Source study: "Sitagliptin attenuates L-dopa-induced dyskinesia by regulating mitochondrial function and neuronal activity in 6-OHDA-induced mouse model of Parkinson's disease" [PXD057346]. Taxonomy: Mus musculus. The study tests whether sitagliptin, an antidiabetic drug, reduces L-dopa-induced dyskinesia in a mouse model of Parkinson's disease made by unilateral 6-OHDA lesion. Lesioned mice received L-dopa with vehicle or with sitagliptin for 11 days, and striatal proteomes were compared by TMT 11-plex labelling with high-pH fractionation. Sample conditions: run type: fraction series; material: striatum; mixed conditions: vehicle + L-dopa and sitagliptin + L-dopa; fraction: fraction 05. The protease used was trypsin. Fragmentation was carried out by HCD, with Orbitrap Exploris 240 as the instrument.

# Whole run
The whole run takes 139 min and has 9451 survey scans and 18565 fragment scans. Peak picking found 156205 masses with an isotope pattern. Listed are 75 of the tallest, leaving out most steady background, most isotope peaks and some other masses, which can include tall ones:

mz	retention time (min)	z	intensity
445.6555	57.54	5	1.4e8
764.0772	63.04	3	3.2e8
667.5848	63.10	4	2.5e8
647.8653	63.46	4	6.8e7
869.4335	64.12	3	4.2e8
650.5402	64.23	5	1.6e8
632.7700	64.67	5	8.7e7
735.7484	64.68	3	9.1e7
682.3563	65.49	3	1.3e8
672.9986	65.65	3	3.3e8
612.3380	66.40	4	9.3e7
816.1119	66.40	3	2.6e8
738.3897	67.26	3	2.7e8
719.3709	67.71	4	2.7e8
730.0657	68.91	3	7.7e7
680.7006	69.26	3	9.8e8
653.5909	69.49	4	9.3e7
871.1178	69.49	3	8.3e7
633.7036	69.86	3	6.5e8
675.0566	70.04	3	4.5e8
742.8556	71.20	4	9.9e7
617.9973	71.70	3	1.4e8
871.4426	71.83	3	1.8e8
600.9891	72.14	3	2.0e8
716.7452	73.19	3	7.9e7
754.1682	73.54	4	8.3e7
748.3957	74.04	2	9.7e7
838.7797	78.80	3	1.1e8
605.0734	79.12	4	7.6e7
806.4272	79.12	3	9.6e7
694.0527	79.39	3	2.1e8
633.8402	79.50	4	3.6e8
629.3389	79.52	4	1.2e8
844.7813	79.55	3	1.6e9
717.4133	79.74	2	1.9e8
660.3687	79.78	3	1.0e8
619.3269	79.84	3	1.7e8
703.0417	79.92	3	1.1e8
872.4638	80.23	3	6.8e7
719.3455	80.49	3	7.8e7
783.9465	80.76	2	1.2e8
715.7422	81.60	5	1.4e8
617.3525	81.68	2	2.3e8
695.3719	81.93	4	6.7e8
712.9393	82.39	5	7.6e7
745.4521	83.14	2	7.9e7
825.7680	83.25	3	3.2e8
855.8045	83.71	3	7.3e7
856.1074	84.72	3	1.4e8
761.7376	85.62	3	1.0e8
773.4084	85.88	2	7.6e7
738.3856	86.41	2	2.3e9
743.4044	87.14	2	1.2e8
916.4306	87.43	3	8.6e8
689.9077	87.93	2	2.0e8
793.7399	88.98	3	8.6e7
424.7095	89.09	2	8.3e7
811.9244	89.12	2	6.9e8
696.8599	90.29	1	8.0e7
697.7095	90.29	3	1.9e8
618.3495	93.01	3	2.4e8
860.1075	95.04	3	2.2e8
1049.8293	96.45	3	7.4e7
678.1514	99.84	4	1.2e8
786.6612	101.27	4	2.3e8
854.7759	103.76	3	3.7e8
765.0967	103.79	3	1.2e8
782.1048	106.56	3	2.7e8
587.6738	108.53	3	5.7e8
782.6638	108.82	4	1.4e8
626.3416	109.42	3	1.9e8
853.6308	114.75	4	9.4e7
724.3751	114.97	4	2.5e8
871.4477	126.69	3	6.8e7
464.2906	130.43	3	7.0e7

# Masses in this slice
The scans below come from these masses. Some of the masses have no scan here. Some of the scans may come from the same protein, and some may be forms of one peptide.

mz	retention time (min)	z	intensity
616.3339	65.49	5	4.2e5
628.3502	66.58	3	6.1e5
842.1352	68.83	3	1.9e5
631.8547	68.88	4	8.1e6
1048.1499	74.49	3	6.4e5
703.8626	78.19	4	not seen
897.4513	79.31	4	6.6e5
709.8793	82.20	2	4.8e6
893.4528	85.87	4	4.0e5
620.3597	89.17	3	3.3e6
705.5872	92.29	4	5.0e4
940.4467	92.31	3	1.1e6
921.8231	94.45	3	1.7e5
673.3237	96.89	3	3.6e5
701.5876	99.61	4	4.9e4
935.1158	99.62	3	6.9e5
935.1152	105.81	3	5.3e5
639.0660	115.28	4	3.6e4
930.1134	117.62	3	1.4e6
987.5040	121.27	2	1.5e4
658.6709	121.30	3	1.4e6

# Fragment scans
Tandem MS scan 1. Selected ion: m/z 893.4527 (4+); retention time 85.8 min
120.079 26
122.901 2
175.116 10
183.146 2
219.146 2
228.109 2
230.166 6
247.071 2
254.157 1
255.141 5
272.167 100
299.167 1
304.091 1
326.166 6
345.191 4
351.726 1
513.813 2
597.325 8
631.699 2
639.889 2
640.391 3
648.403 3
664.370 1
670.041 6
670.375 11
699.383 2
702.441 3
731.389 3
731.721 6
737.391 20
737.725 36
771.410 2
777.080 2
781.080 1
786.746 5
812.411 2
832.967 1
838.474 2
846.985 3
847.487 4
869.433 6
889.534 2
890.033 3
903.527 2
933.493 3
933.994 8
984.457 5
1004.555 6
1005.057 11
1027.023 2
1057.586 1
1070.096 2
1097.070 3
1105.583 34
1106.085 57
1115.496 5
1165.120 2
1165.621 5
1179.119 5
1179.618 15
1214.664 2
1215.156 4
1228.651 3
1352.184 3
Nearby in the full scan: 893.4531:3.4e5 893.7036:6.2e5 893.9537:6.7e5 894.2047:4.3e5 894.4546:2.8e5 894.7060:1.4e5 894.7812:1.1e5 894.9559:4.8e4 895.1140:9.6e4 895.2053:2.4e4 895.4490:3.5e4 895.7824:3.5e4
Interpreted peaks:
* 175.116 = y1+ +R
* 272.167 = y2+ +P
* 597.325 = y5+ +PLD
* 299.167 = y5++
* 812.411 = y7+ +SQ
* 869.433 = y8+ +G
* 984.457 = y9+ +D
* 1115.496 = y10+ +M
* 345.191 = b1+ +(+229.16)-D
* 702.441 = b2+ +K(+229.16)
* 351.726 = b2++
* 513.813 = b5++ +PVQ
* 648.403 = b7++ +IR
* 846.985 = b10++ +PWN
* 903.527 = b11++ +L
* 631.699 = b12+++ +S
* 1004.555 = b13++ +D
* 670.041 = b13+++
* 1105.583 = b15++ +SD
* 737.391 = b15+++
* 1179.119 = b16++ +F
* 1228.651 = b17++ +V
* 254.157 = y2-H2O+
* 255.141 = y2-NH3+
* 639.889 = b7-NH3++
* 838.474 = b10-NH3++
* 1097.070 = b15-NH3++
* 247.071 = internal MD
* 304.091 = internal MDG
* 326.166 = internal PLD
* 120.079 = imm F
* 230.166 = tag ion
* 640.391 = b7-NH3++ isotope
* 670.375 = b13+++ isotope
* 737.725 = b15+++ isotope
* 847.487 = b10++ isotope
* 1005.057 = b13++ isotope
* 1106.085 = b15++ isotope
Matches:
1. (+229.16)-DK(+229.16)PVQIRPWNLSDSDFVMDGSQPLDPR | 99%
From: Cytoplasmic polyadenylation element-binding protein 2 (Cpeb2, Q812E0) (or a close relative)

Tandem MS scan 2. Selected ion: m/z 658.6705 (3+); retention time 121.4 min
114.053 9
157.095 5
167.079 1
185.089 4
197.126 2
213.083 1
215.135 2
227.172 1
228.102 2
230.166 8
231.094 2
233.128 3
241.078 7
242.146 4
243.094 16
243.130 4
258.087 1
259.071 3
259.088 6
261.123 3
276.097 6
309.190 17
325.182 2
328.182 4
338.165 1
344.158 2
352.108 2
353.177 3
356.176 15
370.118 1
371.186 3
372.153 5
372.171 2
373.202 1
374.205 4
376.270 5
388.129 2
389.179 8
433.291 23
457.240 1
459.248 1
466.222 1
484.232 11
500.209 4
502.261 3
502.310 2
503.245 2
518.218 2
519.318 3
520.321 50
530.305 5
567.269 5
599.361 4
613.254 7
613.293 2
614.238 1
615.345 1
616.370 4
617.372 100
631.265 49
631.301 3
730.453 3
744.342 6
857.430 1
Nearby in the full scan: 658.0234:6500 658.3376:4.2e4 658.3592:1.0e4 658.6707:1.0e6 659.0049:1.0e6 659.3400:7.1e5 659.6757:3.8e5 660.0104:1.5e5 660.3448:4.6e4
Interpreted peaks:
* 376.270 = y1+ +K(+229.16)
* 433.291 = y2+ +G
* 520.321 = y3+ +S
* 617.372 = y4+ +P
* 309.190 = y4++
* 730.453 = y5+ +I
* 114.053 = b1+ +(+42.01)-A
* 243.094 = b2+ +E
* 356.176 = b3+ +L
* 484.232 = b4+ +Q
* 631.265 = b5+ +M(+15.99)
* 744.342 = b6+ +L
* 857.430 = b7+ +L
* 502.310 = y3-H2O+
* 599.361 = y4-H2O+
* 338.165 = b3-H2O+
* 466.222 = b4-H2O+
* 567.269 = b5-CH4SO+
* 613.254 = b5-H2O+
* 614.238 = b5-NH3+
* 328.182 = a3+
* 157.095 = internal PS-CO
* 167.079 = internal PS-H2O
* 185.089 = internal PS
* 215.135 = internal EL-CO
* 227.172 = internal LL
* 231.094 = internal EE-CO
* 233.128 = internal M(+15.99)L-CO
* 241.078 = internal EE-H2O
* 242.146 = internal LQ
* 243.130 = internal EL
* 259.088 = internal EE
* 261.123 = internal M(+15.99)L
* 276.097 = internal QM(+15.99)
* 353.177 = internal ELQ-H2O
* 370.118 = internal EEE-H2O
* 371.186 = internal ELQ
* 372.171 = internal LEE
* 374.205 = internal M(+15.99)LL
* 388.129 = internal EEE
* 389.179 = internal LQM(+15.99)
* 502.261 = internal LQM(+15.99)L
* 503.245 = internal M(+15.99)LLE
* 518.218 = internal ELQM(+15.99)
* 230.166 = tag ion
Matches:
1. (+42.01)-AELQM(+15.99)LLEEEIPSGK(+229.16) | 99%
From: Abl interactor 1 (Abi1, Q8CBW3)

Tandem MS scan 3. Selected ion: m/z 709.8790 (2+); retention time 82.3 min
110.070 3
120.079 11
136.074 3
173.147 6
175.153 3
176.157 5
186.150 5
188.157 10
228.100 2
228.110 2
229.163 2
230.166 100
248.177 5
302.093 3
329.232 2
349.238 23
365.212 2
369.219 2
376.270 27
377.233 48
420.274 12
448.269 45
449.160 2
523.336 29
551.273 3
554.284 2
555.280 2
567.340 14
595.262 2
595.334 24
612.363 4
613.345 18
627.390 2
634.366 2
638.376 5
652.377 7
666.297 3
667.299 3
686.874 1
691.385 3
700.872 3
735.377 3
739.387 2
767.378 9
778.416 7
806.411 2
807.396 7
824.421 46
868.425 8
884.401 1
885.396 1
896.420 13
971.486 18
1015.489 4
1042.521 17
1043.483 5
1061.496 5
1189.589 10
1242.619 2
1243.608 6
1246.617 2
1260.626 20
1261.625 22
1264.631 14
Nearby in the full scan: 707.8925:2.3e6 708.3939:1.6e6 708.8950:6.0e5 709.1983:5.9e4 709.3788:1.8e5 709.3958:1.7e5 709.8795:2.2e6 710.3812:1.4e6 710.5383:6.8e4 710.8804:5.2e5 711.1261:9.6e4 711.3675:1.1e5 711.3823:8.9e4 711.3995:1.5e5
Interpreted peaks:
* 376.270 = y1+ +K(+229.16)
* 523.336 = y2+ +F
* 652.377 = y3+ +E
* 824.421 = y5+ +N(+0.98)G
* 971.486 = y6+ +F
* 1042.521 = y7+ +A
* 377.233 = b1+ +(+229.16)-F
* 448.269 = b2+ +A
* 595.334 = b3+ +F
* 767.378 = b5+ +N(+0.98)G
* 896.420 = b6+ +E
* 1043.483 = b7+ +F
* 634.366 = y3-H2O+
* 691.385 = y4-H2O+
* 806.411 = y5-H2O+
* 807.396 = y5-NH3+
* 349.238 = a1+
* 420.274 = a2+
* 567.340 = a3+
* 739.387 = a5+
* 868.425 = a6+
* 1015.489 = a7+
* 700.872 = prec-H2O++
* 302.093 = internal N(+0.98)GE
* 449.160 = internal FN(+0.98)GE
* 120.079 = imm F
* 230.166 = tag ion
Matches:
1. (+229.16)-FAFN(+0.98)GEFK(+229.16) | 95%
From: Inorganic pyrophosphatase 2, mitochondrial (Ppa2, Q91VM9)

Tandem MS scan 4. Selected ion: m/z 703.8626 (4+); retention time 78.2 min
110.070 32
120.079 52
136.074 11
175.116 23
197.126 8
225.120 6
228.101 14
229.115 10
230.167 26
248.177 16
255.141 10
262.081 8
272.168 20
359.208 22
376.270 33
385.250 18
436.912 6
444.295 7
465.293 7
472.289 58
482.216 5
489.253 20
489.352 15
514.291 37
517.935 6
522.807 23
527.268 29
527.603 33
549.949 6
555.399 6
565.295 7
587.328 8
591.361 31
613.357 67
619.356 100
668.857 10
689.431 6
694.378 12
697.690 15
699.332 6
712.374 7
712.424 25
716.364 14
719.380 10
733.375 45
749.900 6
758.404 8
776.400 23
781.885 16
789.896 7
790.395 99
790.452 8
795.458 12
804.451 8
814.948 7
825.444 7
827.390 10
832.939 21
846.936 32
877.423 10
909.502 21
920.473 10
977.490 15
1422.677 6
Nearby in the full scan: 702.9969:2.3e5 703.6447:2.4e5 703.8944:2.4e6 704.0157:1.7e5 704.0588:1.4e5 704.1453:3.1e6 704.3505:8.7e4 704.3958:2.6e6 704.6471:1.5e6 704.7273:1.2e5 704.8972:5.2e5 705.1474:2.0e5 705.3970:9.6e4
Interpreted peaks:
* 175.116 = y1+ +R
* 272.168 = y2+ +P
* 385.250 = y3+ +I
* 514.291 = y4+ +E
* 613.357 = y5+ +V
* 712.424 = y6+ +V
* 465.293 = b4++
* 522.807 = b5++ +D
* 587.328 = b6++ +E
* 668.857 = b7++ +Y
* 733.375 = b8++ +E
* 489.253 = b8+++
* 790.395 = b9++ +N
* 527.268 = b9+++
* 846.936 = b10++ +L
* 920.473 = b11++ +F
* 977.490 = b12++ +N
* 255.141 = y2-NH3+
* 795.458 = y7-CH4SO+
* 909.502 = y8-CH4SO+
* 781.885 = b9-NH3++
* 229.115 = internal VE
* 262.081 = internal NM(+15.99)
* 120.079 = imm F
* 136.074 = imm Y
* 230.167 = tag ion
* 527.603 = b9+++ isotope
Matches:
1. (+229.16)-K(+229.16)ARN(+0.98)DEYENLFNM(+15.99)VVEIPR | 95%
From: Inorganic pyrophosphatase 2, mitochondrial (Ppa2, Q91VM9)

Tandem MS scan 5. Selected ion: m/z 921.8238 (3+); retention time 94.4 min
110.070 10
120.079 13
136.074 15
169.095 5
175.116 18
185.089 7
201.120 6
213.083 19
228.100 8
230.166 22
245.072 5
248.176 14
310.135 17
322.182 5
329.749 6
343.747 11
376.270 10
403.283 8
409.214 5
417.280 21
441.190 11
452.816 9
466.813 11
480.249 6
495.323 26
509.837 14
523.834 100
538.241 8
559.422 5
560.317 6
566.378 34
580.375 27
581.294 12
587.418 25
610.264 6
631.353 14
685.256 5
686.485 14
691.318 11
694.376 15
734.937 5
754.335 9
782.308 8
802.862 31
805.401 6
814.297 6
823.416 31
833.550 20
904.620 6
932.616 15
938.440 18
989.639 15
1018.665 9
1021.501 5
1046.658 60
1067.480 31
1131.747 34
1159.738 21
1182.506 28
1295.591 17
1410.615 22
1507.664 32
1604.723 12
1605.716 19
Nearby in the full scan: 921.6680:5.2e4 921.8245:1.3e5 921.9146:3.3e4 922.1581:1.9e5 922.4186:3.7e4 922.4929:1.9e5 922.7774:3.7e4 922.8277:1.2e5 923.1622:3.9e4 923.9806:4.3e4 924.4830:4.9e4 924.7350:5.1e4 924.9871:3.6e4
Interpreted peaks:
* 175.116 = y1+ +R
* 322.182 = y2+ +F
* 409.214 = y3+ +S
* 480.249 = y4+ +A
* 581.294 = y5+ +T
* 694.376 = y6+ +I
* 823.416 = y7+ +E
* 938.440 = y8+ +D
* 1067.480 = y9+ +E
* 1182.506 = y10+ +D
* 1295.591 = y11+ +I
* 1410.615 = y12+ +D
* 1507.664 = y13+ +P
* 754.335 = y13++
* 1604.723 = y14+ +P
* 802.862 = y14++
* 587.418 = b1+ +(+229.16)-K(+229.16)
* 686.485 = b2+ +V
* 343.747 = b2++
* 833.550 = b3+ +F
* 417.280 = b3++
* 932.616 = b4+ +V
* 466.813 = b4++
* 989.639 = b5+ +G
* 495.323 = b5++
* 1046.658 = b6+ +G
* 523.834 = b6++
* 1159.738 = b7+ +L
* 580.375 = b7++
* 734.937 = b10++ +PPD
* 805.401 = y7-H2O+
* 559.422 = a1+
* 904.620 = a4+
* 1018.665 = a6+
* 1131.747 = a7+
* 185.089 = internal PD-CO
* 213.083 = internal PD
* 245.072 = internal DE
* 310.135 = internal PPD
* 441.190 = internal PDID
* 538.241 = internal PPDID
* 685.256 = internal PDIDED
* 120.079 = imm F
* 230.166 = tag ion
* 1605.716 = y14+ isotope
Matches:
1. (+229.16)-K(+229.16)VFVGGLPPDIDEDEITASFR | 99%
From: Cytoplasmic polyadenylation element-binding protein 2 (Cpeb2, Q812E0) (or a close relative)

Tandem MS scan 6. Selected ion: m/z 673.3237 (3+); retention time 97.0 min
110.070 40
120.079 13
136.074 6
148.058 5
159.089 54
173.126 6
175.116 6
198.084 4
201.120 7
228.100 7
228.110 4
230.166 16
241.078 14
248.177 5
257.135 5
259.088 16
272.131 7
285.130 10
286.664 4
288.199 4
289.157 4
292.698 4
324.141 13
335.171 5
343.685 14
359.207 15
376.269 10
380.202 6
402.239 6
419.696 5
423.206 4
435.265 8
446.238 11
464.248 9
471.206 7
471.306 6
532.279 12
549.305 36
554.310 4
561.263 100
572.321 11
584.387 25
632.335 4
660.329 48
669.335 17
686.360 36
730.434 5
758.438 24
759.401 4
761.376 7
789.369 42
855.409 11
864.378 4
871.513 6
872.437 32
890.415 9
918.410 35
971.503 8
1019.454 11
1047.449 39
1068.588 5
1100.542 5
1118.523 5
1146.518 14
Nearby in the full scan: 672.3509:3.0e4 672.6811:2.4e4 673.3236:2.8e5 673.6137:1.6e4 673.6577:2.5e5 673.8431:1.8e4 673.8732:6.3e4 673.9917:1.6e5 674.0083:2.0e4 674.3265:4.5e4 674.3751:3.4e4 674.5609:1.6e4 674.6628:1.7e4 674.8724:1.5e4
Interpreted peaks:
* 289.157 = y2+ +RN
* 402.239 = y3+ +L
* 549.305 = y4+ +F
* 686.360 = y5+ +H
* 343.685 = y5++
* 872.437 = y6+ +W
* 971.503 = y7+ +V
* 1100.542 = y8+ +E
* 359.207 = b1+ +(+229.16)-E
* 446.238 = b2+ +S
* 561.263 = b3+ +N(+0.98)
* 660.329 = b4+ +V
* 789.369 = b5+ +E
* 918.410 = b6+ +E
* 1047.449 = b7+ +E
* 1146.518 = b8+ +V
* 272.131 = y2-NH3+
* 532.279 = y4-NH3+
* 669.335 = y5-NH3+
* 335.171 = y5-NH3++
* 855.409 = y6-NH3+
* 632.335 = a4+
* 761.376 = a5+
* 890.415 = a6+
* 1019.454 = a7+
* 1118.523 = a8+
* 241.078 = internal EE-H2O
* 257.135 = internal HF-CO
* 259.088 = internal EE
* 285.130 = internal HF
* 324.141 = internal WH
* 423.206 = internal VWH
* 471.206 = internal WHF
* 554.310 = internal HFLR
* 110.070 = imm H
* 120.079 = imm F
* 159.089 = imm W
* 230.166 = tag ion
Matches:
1. (+229.16)-ESN(+0.98)VEEEVWHFLRN | 99%
From: Inorganic pyrophosphatase 2, mitochondrial (Ppa2, Q91VM9)

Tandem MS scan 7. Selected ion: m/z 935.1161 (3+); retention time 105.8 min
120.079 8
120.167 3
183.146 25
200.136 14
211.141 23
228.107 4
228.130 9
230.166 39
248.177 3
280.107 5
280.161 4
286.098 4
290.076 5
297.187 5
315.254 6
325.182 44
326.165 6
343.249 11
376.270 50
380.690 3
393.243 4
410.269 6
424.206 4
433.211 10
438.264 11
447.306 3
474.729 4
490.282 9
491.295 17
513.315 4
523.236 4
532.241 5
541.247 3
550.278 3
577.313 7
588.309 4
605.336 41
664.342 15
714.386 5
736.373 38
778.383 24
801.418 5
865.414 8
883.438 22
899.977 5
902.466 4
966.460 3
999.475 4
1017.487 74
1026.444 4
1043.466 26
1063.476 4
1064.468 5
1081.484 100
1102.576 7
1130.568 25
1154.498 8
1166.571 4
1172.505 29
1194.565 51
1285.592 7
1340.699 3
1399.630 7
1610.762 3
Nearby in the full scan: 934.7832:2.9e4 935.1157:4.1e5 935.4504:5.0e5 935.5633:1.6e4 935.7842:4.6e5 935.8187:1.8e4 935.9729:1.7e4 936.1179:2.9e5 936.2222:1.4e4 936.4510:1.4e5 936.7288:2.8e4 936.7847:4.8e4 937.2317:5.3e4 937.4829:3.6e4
Interpreted peaks:
* 376.270 = y1+ +K(+229.16)
* 491.295 = y2+ +D
* 605.336 = y3+ +N
* 736.373 = y4+ +M
* 883.438 = y5+ +F
* 1043.466 = y6+ +C(+57.02)
* 1172.505 = y7+ +E
* 1285.592 = y8+ +I
* 1399.630 = y9+ +N
* 343.249 = b1+ +(+229.16)-L
* 490.282 = b2+ +M(+15.99)
* 577.313 = b3+ +S
* 664.342 = b4+ +S
* 778.383 = b5+ +N
* 865.414 = b6+ +S
* 966.460 = b7+ +T
* 1081.484 = b8+ +D
* 1194.565 = b9+ +L
* 588.309 = y3-NH3+
* 1026.444 = y6-NH3+
* 1154.498 = y7-H2O+
* 513.315 = b3-CH4SO+
* 714.386 = b5-CH4SO+
* 801.418 = b6-CH4SO+
* 902.466 = b7-CH4SO+
* 1017.487 = b8-CH4SO+
* 1063.476 = b8-H2O+
* 1064.468 = b8-NH3+
* 1130.568 = b9-CH4SO+
* 1340.699 = b11-CH4SO+
* 315.254 = a1+
* 1166.571 = a9+
* 183.146 = internal LP-CO
* 200.136 = internal LN-CO
* 211.141 = internal LP
* 228.130 = internal LN
* 290.076 = internal EC(+57.02)
* 325.182 = internal PLN
* 326.165 = internal DLP
* 438.264 = internal LPLN
* 120.079 = imm F
* 230.166 = tag ion
Matches:
1. (+229.16)-LM(+15.99)SSNSTDLPLNIEC(+57.02)FMNDK(+229.16) | 99%
From: Heat shock protein 105 kDa (Hsph1, Q61699)

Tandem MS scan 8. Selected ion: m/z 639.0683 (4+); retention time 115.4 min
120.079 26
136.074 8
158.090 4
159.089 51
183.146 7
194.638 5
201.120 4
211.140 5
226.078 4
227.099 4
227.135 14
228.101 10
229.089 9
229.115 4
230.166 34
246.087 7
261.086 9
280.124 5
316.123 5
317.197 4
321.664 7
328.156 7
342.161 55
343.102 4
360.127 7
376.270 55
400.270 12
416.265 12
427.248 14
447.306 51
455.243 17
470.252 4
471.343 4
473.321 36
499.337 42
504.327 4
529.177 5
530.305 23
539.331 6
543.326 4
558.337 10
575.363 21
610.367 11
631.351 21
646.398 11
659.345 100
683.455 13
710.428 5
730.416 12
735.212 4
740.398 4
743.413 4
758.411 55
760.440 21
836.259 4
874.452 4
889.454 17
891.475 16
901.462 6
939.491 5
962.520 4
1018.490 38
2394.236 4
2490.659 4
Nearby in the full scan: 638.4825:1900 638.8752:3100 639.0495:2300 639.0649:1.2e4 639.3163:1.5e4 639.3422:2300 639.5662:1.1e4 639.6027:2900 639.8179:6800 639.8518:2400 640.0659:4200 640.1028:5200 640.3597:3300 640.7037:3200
Interpreted peaks:
* 376.270 = y1+ +K(+229.16)
* 447.306 = y2+ +A
* 575.363 = y3+ +Q
* 646.398 = y4+ +A
* 760.440 = y5+ +N
* 891.475 = y6+ +M
* 317.197 = b1+ +(+229.16)-S
* 416.265 = b2+ +V
* 530.305 = b3+ +N
* 659.345 = b4+ +E
* 758.411 = b5+ +V
* 889.454 = b6+ +M
* 1018.490 = b7+ +E
* 558.337 = y3-NH3+
* 743.413 = y5-NH3+
* 874.452 = y6-NH3+
* 740.398 = b5-H2O+
* 631.351 = a4+
* 730.416 = a5+
* 201.120 = internal EV-CO
* 229.089 = internal NN
* 229.115 = internal EV
* 246.087 = internal MN
* 261.086 = internal ME
* 316.123 = internal EW
* 328.156 = internal NNV
* 360.127 = internal MNN
* 159.089 = imm W
* 230.166 = tag ion
Matches:
1. (+229.16)-SVNEVMEWMNNVMNAQAK(+229.16) | 90%
From: Heat shock protein 105 kDa (Hsph1, Q61699)

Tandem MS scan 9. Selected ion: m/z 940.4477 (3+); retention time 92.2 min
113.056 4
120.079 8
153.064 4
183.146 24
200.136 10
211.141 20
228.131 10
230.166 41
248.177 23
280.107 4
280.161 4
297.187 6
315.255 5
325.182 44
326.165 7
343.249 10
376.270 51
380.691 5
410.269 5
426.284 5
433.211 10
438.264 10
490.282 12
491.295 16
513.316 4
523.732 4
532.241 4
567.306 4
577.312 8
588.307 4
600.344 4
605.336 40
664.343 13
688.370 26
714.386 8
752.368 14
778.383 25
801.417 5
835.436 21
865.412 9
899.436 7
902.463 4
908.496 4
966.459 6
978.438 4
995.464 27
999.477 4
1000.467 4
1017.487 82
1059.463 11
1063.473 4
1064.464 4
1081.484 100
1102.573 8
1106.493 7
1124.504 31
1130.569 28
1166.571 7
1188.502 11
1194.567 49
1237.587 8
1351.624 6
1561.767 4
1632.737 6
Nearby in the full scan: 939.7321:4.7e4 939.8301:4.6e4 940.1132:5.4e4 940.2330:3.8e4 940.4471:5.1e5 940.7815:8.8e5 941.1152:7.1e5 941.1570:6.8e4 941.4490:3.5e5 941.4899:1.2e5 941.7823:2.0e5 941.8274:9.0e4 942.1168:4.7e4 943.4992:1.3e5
Compared with scan 7, the neutral mass is about 15.99 Da heavier. Recurring here: that scan's b5+, b6+, b7+, b8+, b9+, y1+, y2+ and y3+. Shifted by that mass: scan 7's y4+ to 752.368, y5+ to 899.436, y6+ to 1059.463, y7+ to 1188.502.
Interpreted peaks:
* 376.270 = y1+ +K(+229.16)
* 491.295 = y2+ +D
* 605.336 = y3+ +N
* 752.368 = y4+ +M(+15.99)
* 899.436 = y5+ +F
* 1059.463 = y6+ +C(+57.02)
* 1188.502 = y7+ +E
* 343.249 = b1+ +(+229.16)-L
* 490.282 = b2+ +M(+15.99)
* 577.312 = b3+ +S
* 664.343 = b4+ +S
* 778.383 = b5+ +N
* 865.412 = b6+ +S
* 966.459 = b7+ +T
* 1081.484 = b8+ +D
* 1194.567 = b9+ +L
* 588.307 = y3-NH3+
* 688.370 = y4-CH4SO+
* 835.436 = y5-CH4SO+
* 995.464 = y6-CH4SO+
* 1124.504 = y7-CH4SO+
* 1237.587 = y8-CH4SO+
* 1351.624 = y9-CH4SO+
* 1561.767 = y11-CH4SO+
* 426.284 = b2-CH4SO+
* 513.316 = b3-CH4SO+
* 600.344 = b4-CH4SO+
* 714.386 = b5-CH4SO+
* 801.417 = b6-CH4SO+
* 902.463 = b7-CH4SO+
* 1017.487 = b8-CH4SO+
* 1063.473 = b8-H2O+
* 1064.464 = b8-NH3+
* 1130.569 = b9-CH4SO+
* 315.255 = a1+
* 1166.571 = a9+
* 183.146 = internal LP-CO
* 200.136 = internal LN-CO
* 211.141 = internal LP
* 228.131 = internal LN
* 325.182 = internal PLN
* 326.165 = internal DLP
* 438.264 = internal LPLN
* 567.306 = internal PLNIE
* 120.079 = imm F
* 230.166 = tag ion
Matches:
1. (+229.16)-LM(+15.99)SSNSTDLPLNIEC(+57.02)FM(+15.99)NDK(+229.16) | 99%
From: Heat shock protein 105 kDa (Hsph1, Q61699)

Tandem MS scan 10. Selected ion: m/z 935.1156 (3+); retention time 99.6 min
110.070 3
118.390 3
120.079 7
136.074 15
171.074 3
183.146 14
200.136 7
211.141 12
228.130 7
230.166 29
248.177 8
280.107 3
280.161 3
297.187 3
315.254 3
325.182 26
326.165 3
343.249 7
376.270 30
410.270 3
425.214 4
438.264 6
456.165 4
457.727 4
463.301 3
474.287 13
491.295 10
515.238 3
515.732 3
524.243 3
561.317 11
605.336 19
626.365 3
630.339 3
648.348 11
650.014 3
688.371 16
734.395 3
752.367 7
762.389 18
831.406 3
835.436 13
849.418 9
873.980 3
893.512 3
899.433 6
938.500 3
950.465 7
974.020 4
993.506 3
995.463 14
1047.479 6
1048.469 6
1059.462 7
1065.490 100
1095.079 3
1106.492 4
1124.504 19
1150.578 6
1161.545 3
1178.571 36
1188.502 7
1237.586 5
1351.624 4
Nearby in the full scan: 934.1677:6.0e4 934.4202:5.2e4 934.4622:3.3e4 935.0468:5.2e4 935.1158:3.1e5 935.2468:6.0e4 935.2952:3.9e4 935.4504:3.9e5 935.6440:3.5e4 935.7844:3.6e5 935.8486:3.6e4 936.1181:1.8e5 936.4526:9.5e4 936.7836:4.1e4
The same precursor as scan 7, but 6 min earlier. A modification may sit on another residue here, which would move the fragments between the two sites. Shared peaks include that scan's b1+, y1+, y2+ and y3+.
Interpreted peaks:
* 376.270 = y1+ +K(+229.16)
* 491.295 = y2+ +D
* 605.336 = y3+ +N
* 752.367 = y4+ +M(+15.99)
* 899.433 = y5+ +F
* 1059.462 = y6+ +C(+57.02)
* 1188.502 = y7+ +E
* 343.249 = b1+ +(+229.16)-L
* 474.287 = b2+ +M
* 561.317 = b3+ +S
* 648.348 = b4+ +S
* 762.389 = b5+ +N
* 849.418 = b6+ +S
* 950.465 = b7+ +T
* 1065.490 = b8+ +D
* 1178.571 = b9+ +L
* 688.371 = y4-CH4SO+
* 835.436 = y5-CH4SO+
* 995.463 = y6-CH4SO+
* 1124.504 = y7-CH4SO+
* 1237.586 = y8-CH4SO+
* 1351.624 = y9-CH4SO+
* 630.339 = b4-H2O+
* 831.406 = b6-H2O+
* 1047.479 = b8-H2O+
* 1048.469 = b8-NH3+
* 1161.545 = b9-NH3+
* 315.254 = a1+
* 734.395 = a5+
* 1150.578 = a9+
* 183.146 = internal LP-CO
* 200.136 = internal LN-CO
* 211.141 = internal LP
* 228.130 = internal LN
* 325.182 = internal PLN
* 326.165 = internal DLP
* 438.264 = internal LPLN
* 120.079 = imm F
* 230.166 = tag ion
Matches:
1. (+229.16)-LMSSNSTDLPLNIEC(+57.02)FM(+15.99)NDK(+229.16) | 99%
From: Heat shock protein 105 kDa (Hsph1, Q61699)

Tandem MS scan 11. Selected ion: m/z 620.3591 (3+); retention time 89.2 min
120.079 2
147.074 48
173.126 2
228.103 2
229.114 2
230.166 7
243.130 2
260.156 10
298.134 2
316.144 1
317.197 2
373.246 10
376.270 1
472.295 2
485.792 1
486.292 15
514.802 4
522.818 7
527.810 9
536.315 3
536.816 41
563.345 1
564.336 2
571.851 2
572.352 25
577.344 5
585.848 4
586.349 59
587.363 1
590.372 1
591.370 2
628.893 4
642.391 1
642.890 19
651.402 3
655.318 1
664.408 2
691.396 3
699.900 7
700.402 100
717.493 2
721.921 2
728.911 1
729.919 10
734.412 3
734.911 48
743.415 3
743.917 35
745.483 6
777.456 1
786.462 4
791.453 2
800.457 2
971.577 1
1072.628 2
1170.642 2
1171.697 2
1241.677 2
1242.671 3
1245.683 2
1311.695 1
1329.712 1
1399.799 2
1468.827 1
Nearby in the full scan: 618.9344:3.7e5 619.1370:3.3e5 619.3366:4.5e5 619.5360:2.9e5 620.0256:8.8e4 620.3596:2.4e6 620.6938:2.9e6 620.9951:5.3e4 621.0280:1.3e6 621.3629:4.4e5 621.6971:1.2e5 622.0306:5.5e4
Interpreted peaks:
* 147.074 = y1+ +Q
* 260.156 = y2+ +L
* 317.197 = b1+ +(+229.16)-S
* 745.483 = b3+ +AK(+229.16)
* 373.246 = b3++
* 971.577 = b5+ +PE
* 486.292 = b5++
* 1072.628 = b6+ +T
* 536.816 = b6++
* 1171.697 = b7+ +V
* 586.349 = b7++
* 642.890 = b8++ +I
* 1399.799 = b9+ +D
* 700.402 = b9++
* 743.917 = b10++ +S
* 800.457 = b11++ +L
* 243.130 = y2-NH3+
* 527.810 = b6-H2O++
* 577.344 = b7-H2O++
* 691.396 = b9-H2O++
* 1468.827 = b10-H2O+
* 734.911 = b10-H2O++
* 791.453 = b11-H2O++
* 717.493 = a3+
* 229.114 = internal ID
* 298.134 = internal IDS-H2O
* 316.144 = internal IDS
* 655.318 = internal PETVID
* 230.166 = tag ion
Matches:
1. (+229.16)-SAK(+229.16)PETVIDSLLQ | 99%
From: Kinesin-like protein KIF3A (Kif3a, P28741)

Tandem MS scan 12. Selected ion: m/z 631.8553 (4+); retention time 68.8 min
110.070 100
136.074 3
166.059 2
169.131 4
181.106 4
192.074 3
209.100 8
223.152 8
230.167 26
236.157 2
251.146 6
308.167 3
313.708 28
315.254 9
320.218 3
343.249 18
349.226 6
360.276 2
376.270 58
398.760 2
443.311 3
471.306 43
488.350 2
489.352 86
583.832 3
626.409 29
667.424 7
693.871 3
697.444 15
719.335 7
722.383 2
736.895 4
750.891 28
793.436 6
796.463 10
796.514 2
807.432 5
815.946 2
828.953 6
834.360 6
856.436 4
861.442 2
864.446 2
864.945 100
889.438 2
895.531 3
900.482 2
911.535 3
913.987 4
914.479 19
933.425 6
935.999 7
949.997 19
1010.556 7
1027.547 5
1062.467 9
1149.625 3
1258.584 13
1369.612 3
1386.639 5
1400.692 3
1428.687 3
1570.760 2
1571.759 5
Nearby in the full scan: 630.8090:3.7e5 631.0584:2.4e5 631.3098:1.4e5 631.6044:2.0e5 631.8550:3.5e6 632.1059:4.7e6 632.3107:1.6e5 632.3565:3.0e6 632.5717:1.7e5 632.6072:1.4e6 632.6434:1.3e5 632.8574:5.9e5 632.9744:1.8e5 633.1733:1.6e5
Interpreted peaks:
* 376.270 = y1+ +K(+229.16)
* 489.352 = y2+ +L
* 626.409 = y3+ +H
* 313.708 = y3++
* 697.444 = y4+ +A
* 349.226 = y4++
* 796.514 = y5+ +V
* 398.760 = y5++
* 911.535 = y6+ +D
* 1027.547 = y16++
* 343.249 = b1+ +(+229.16)-I
* 471.306 = b2+ +Q
* 667.424 = b4+ +PV
* 796.463 = b5+ +E
* 895.531 = b6+ +V
* 1010.556 = b7+ +D
* 583.832 = b8++ +R
* 693.871 = b10++ +YG
* 750.891 = b11++ +N
* 807.432 = b12++ +I
* 864.945 = b13++ +D
* 914.479 = b14++ +V
* 949.997 = b15++ +A
* 1149.625 = b8-NH3+
* 856.436 = b13-NH3++
* 315.254 = a1+
* 443.311 = a2+
* 181.106 = internal AH-CO
* 209.100 = internal AH
* 223.152 = internal HL-CO
* 251.146 = internal HL
* 308.167 = internal VAH
* 110.070 = imm H
* 136.074 = imm Y
* 230.167 = tag ion
Matches:
1. (+229.16)-IQPVEVDRYGNIDVAHLK(+229.16) | 99%
From: Glycine dehydrogenase (decarboxylating), mitochondrial (Gldc, Q91W43)

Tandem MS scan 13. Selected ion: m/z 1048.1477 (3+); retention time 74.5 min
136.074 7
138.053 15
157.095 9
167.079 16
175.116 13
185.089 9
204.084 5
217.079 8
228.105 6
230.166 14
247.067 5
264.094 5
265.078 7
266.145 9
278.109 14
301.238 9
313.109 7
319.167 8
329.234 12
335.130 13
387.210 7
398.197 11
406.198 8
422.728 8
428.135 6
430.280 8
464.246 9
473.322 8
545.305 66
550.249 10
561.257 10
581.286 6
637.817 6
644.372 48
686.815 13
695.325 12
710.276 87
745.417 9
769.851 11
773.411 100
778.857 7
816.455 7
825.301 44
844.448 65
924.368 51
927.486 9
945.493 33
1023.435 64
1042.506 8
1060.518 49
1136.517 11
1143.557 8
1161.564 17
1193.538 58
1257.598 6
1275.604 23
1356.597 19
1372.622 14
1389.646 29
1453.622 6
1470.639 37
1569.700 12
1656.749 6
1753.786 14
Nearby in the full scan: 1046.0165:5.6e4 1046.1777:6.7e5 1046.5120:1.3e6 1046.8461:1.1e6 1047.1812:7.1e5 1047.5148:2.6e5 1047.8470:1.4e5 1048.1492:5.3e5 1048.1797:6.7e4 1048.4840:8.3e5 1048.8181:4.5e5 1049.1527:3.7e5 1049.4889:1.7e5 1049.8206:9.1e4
Interpreted peaks:
* 175.116 = y1+ +R
* 319.167 = y3+ +GS
* 406.198 = y4+ +S
* 550.249 = y6+ +GS
* 710.276 = y7+ +C(+57.02)
* 825.301 = y8+ +D
* 924.368 = y9+ +V
* 1023.435 = y10+ +V
* 1136.517 = y11+ +I
* 1193.538 = y12+ +G
* 1356.597 = y13+ +Y
* 1470.639 = y14+ +N
* 1569.700 = y15+ +V
* 1656.749 = y16+ +S
* 1753.786 = y17+ +P
* 329.234 = b1+ +(+229.16)-V
* 430.280 = b2+ +T
* 545.305 = b3+ +D
* 644.372 = b4+ +V
* 773.411 = b5+ +E
* 844.448 = b6+ +A
* 945.493 = b7+ +T
* 1060.518 = b8+ +D
* 1161.564 = b9+ +T
* 1275.604 = b10+ +N
* 1389.646 = b11+ +N
* 1453.622 = y14-NH3+
* 927.486 = b7-H2O+
* 1042.506 = b8-H2O+
* 1143.557 = b9-H2O+
* 1257.598 = b10-H2O+
* 1372.622 = b11-NH3+
* 301.238 = a1+
* 745.417 = a5+
* 816.455 = a6+
* 157.095 = internal PS-CO
* 167.079 = internal PS-H2O
* 185.089 = internal PS
* 217.079 = internal TD
* 278.109 = internal NY
* 335.130 = internal NYG
* 398.197 = internal NPSV
* 561.257 = internal PSVNY
* 136.074 = imm Y
* 230.166 = tag ion
Matches:
1. (+229.16)-VTDVEATDTNNPSVNYGIVVDC(+57.02)GSSGSR | 99%
From: Ectonucleoside triphosphate diphosphohydrolase 4 (Entpd4, Q9DBT4)

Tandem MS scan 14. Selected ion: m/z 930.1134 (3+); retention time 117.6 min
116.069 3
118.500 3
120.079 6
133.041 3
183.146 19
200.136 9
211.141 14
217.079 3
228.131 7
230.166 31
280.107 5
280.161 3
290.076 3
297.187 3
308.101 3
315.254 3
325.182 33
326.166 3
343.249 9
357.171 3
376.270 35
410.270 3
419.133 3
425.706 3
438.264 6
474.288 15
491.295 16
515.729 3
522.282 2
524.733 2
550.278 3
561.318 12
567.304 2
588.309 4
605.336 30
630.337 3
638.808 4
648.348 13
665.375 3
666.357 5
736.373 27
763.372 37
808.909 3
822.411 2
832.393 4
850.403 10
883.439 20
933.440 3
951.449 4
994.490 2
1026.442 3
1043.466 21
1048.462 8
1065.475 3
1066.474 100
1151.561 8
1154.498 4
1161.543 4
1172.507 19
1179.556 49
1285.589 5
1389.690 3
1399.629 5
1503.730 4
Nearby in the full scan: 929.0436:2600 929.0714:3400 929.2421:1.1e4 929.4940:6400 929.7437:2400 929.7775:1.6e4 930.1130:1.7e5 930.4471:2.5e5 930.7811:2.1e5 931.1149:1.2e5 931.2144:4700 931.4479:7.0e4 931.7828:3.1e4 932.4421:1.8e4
Against scan 10, this peptide measures about 15.01 Da lighter. Shared peaks include scan 10's b1+, b2+, b3+, b4+, y1+, y2+ and y3+.
Interpreted peaks:
* 376.270 = y1+ +K(+229.16)
* 491.295 = y2+ +D
* 605.336 = y3+ +N
* 736.373 = y4+ +M
* 883.439 = y5+ +F
* 1043.466 = y6+ +C(+57.02)
* 1172.507 = y7+ +E
* 1285.589 = y8+ +I
* 1399.629 = y9+ +N
* 343.249 = b1+ +(+229.16)-L
* 474.288 = b2+ +M
* 561.318 = b3+ +S
* 648.348 = b4+ +S
* 763.372 = b5+ +N(+0.98)
* 850.403 = b6+ +S
* 951.449 = b7+ +T
* 1066.474 = b8+ +D
* 1179.556 = b9+ +L
* 1389.690 = b11+ +PL
* 1503.730 = b12+ +N
* 588.309 = y3-NH3+
* 1026.442 = y6-NH3+
* 1154.498 = y7-H2O+
* 630.337 = b4-H2O+
* 832.393 = b6-H2O+
* 933.440 = b7-H2O+
* 1048.462 = b8-H2O+
* 1161.543 = b9-H2O+
* 315.254 = a1+
* 822.411 = a6+
* 1151.561 = a9+
* 183.146 = internal LP-CO
* 200.136 = internal LN-CO
* 211.141 = internal LP
* 217.079 = internal TD
* 228.131 = internal LN
* 280.107 = internal C(+57.02)F-CO
* 290.076 = internal EC(+57.02)
* 308.101 = internal C(+57.02)F
* 325.182 = internal PLN
* 326.166 = internal DLP
* 357.171 = internal NIE
* 419.133 = internal N(+0.98)STD
* 438.264 = internal LPLN
* 567.304 = internal PLNIE
* 120.079 = imm F
* 133.041 = imm C(cam)
* 230.166 = tag ion
Matches:
1. (+229.16)-LMSSN(+0.98)STDLPLNIEC(+57.02)FMNDK(+229.16) | 99%
From: Heat shock protein 105 kDa (Hsph1, Q61699)

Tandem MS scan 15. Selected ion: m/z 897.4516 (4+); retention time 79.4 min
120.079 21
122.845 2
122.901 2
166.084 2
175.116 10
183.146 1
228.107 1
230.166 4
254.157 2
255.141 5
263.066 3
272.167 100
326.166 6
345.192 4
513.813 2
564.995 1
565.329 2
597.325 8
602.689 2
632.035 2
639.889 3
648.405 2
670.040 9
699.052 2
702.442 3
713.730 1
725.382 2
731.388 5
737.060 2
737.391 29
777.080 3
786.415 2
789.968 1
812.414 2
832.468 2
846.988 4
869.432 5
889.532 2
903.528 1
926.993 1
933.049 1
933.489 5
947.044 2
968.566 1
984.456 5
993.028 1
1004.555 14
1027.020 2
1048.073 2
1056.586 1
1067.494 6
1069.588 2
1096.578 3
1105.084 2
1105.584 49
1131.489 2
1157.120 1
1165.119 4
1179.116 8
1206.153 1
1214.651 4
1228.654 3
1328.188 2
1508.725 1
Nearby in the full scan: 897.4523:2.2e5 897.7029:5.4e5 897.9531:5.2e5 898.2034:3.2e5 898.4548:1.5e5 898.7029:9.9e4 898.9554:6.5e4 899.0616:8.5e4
Against scan 1, the neutral mass is about 16.00 Da heavier. Shared peaks include scan 1's b16++, b17++, y1+, y2+, y5+, y7+, y8+ and y9+. Shifted by that mass: scan 1's y10+ to 1131.489.
Interpreted peaks:
* 175.116 = y1+ +R
* 272.167 = y2+ +P
* 597.325 = y5+ +PLD
* 725.382 = y6+ +Q
* 812.414 = y7+ +S
* 869.432 = y8+ +G
* 984.456 = y9+ +D
* 1131.489 = y10+ +M(+15.99)
* 345.192 = b1+ +(+229.16)-D
* 702.442 = b2+ +K(+229.16)
* 513.813 = b5++ +PVQ
* 648.405 = b7++ +IR
* 789.968 = b9++ +PW
* 846.988 = b10++ +N
* 564.995 = b10+++
* 903.528 = b11++ +L
* 602.689 = b11+++
* 947.044 = b12++ +S
* 1004.555 = b13++ +D
* 670.040 = b13+++
* 1048.073 = b14++ +S
* 699.052 = b14+++
* 1105.584 = b15++ +D
* 737.391 = b15+++
* 1179.116 = b16++ +F
* 786.415 = b16+++
* 1228.654 = b17++ +V
* 254.157 = y2-H2O+
* 255.141 = y2-NH3+
* 1067.494 = y10-CH4SO+
* 639.889 = b7-NH3++
* 1096.578 = b15-H2O++
* 263.066 = internal M(+15.99)D
* 326.166 = internal PLD
* 120.079 = imm F
* 230.166 = tag ion
* 565.329 = b10+++ isotope
Matches:
1. (+229.16)-DK(+229.16)PVQIRPWNLSDSDFVM(+15.99)DGSQPLDPR | 99%
From: Cytoplasmic polyadenylation element-binding protein 2 (Cpeb2, Q812E0) (or a close relative)

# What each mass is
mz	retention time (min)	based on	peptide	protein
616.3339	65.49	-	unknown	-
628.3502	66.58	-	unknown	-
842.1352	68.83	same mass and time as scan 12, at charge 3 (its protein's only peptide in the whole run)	(+229.16)-IQPVEVDRYGNIDVAHLK(+229.16)	Gldc (rests on one peptide)
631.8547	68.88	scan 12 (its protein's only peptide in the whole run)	(+229.16)-IQPVEVDRYGNIDVAHLK(+229.16)	Gldc (rests on one peptide)
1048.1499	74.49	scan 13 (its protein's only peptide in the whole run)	(+229.16)-VTDVEATDTNNPSVNYGIVVDC(+57.02)GSSGSR	Entpd4 (rests on one peptide)
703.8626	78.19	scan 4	(+229.16)-K(+229.16)ARN(+0.98)DEYENLFNM(+15.99)VVEIPR	Ppa2
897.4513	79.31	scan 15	(+229.16)-DK(+229.16)PVQIRPWNLSDSDFVM(+15.99)DGSQPLDPR	Cpeb2 (or a close relative)
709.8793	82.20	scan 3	(+229.16)-FAFN(+0.98)GEFK(+229.16)	Ppa2
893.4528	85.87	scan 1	(+229.16)-DK(+229.16)PVQIRPWNLSDSDFVMDGSQPLDPR	Cpeb2 (or a close relative)
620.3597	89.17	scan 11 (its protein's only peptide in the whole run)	(+229.16)-SAK(+229.16)PETVIDSLLQ	Kif3a (rests on one peptide)
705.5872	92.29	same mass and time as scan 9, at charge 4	(+229.16)-LM(+15.99)SSNSTDLPLNIEC(+57.02)FM(+15.99)NDK(+229.16)	Hsph1
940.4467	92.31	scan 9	(+229.16)-LM(+15.99)SSNSTDLPLNIEC(+57.02)FM(+15.99)NDK(+229.16)	Hsph1
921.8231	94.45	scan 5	(+229.16)-K(+229.16)VFVGGLPPDIDEDEITASFR	Cpeb2 (or a close relative)
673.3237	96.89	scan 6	(+229.16)-ESN(+0.98)VEEEVWHFLRN	Ppa2
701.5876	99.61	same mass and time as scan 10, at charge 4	(+229.16)-LMSSNSTDLPLNIEC(+57.02)FM(+15.99)NDK(+229.16)	Hsph1
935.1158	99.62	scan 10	(+229.16)-LMSSNSTDLPLNIEC(+57.02)FM(+15.99)NDK(+229.16)	Hsph1
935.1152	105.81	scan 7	(+229.16)-LM(+15.99)SSNSTDLPLNIEC(+57.02)FMNDK(+229.16)	Hsph1
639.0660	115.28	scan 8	(+229.16)-SVNEVMEWMNNVMNAQAK(+229.16)	Hsph1
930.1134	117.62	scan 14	(+229.16)-LMSSN(+0.98)STDLPLNIEC(+57.02)FMNDK(+229.16)	Hsph1
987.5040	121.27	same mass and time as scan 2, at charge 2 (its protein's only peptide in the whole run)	(+42.01)-AELQM(+15.99)LLEEEIPSGK(+229.16)	Abi1 (rests on one peptide)
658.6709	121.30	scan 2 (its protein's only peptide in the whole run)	(+42.01)-AELQM(+15.99)LLEEEIPSGK(+229.16)	Abi1 (rests on one peptide)

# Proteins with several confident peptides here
- Scans 1, 5 and 15: 2 peptides of Cytoplasmic polyadenylation element-binding protein 2 (Cpeb2, Q812E0). These scans cover residues 265-285 and 345-371 of its 521 residues. Each could also come from a close relative.
- Scans 3, 4 and 6: 3 peptides of Inorganic pyrophosphatase 2, mitochondrial (Ppa2, Q91VM9). These scans cover residues 77-95, 247-254 and 317-330 of its 330 residues.
- Scans 7, 8, 9, 10 and 14: 2 peptides of Heat shock protein 105 kDa (Hsph1, Q61699). These scans cover residues 276-295 and 755-772 of its 858 residues.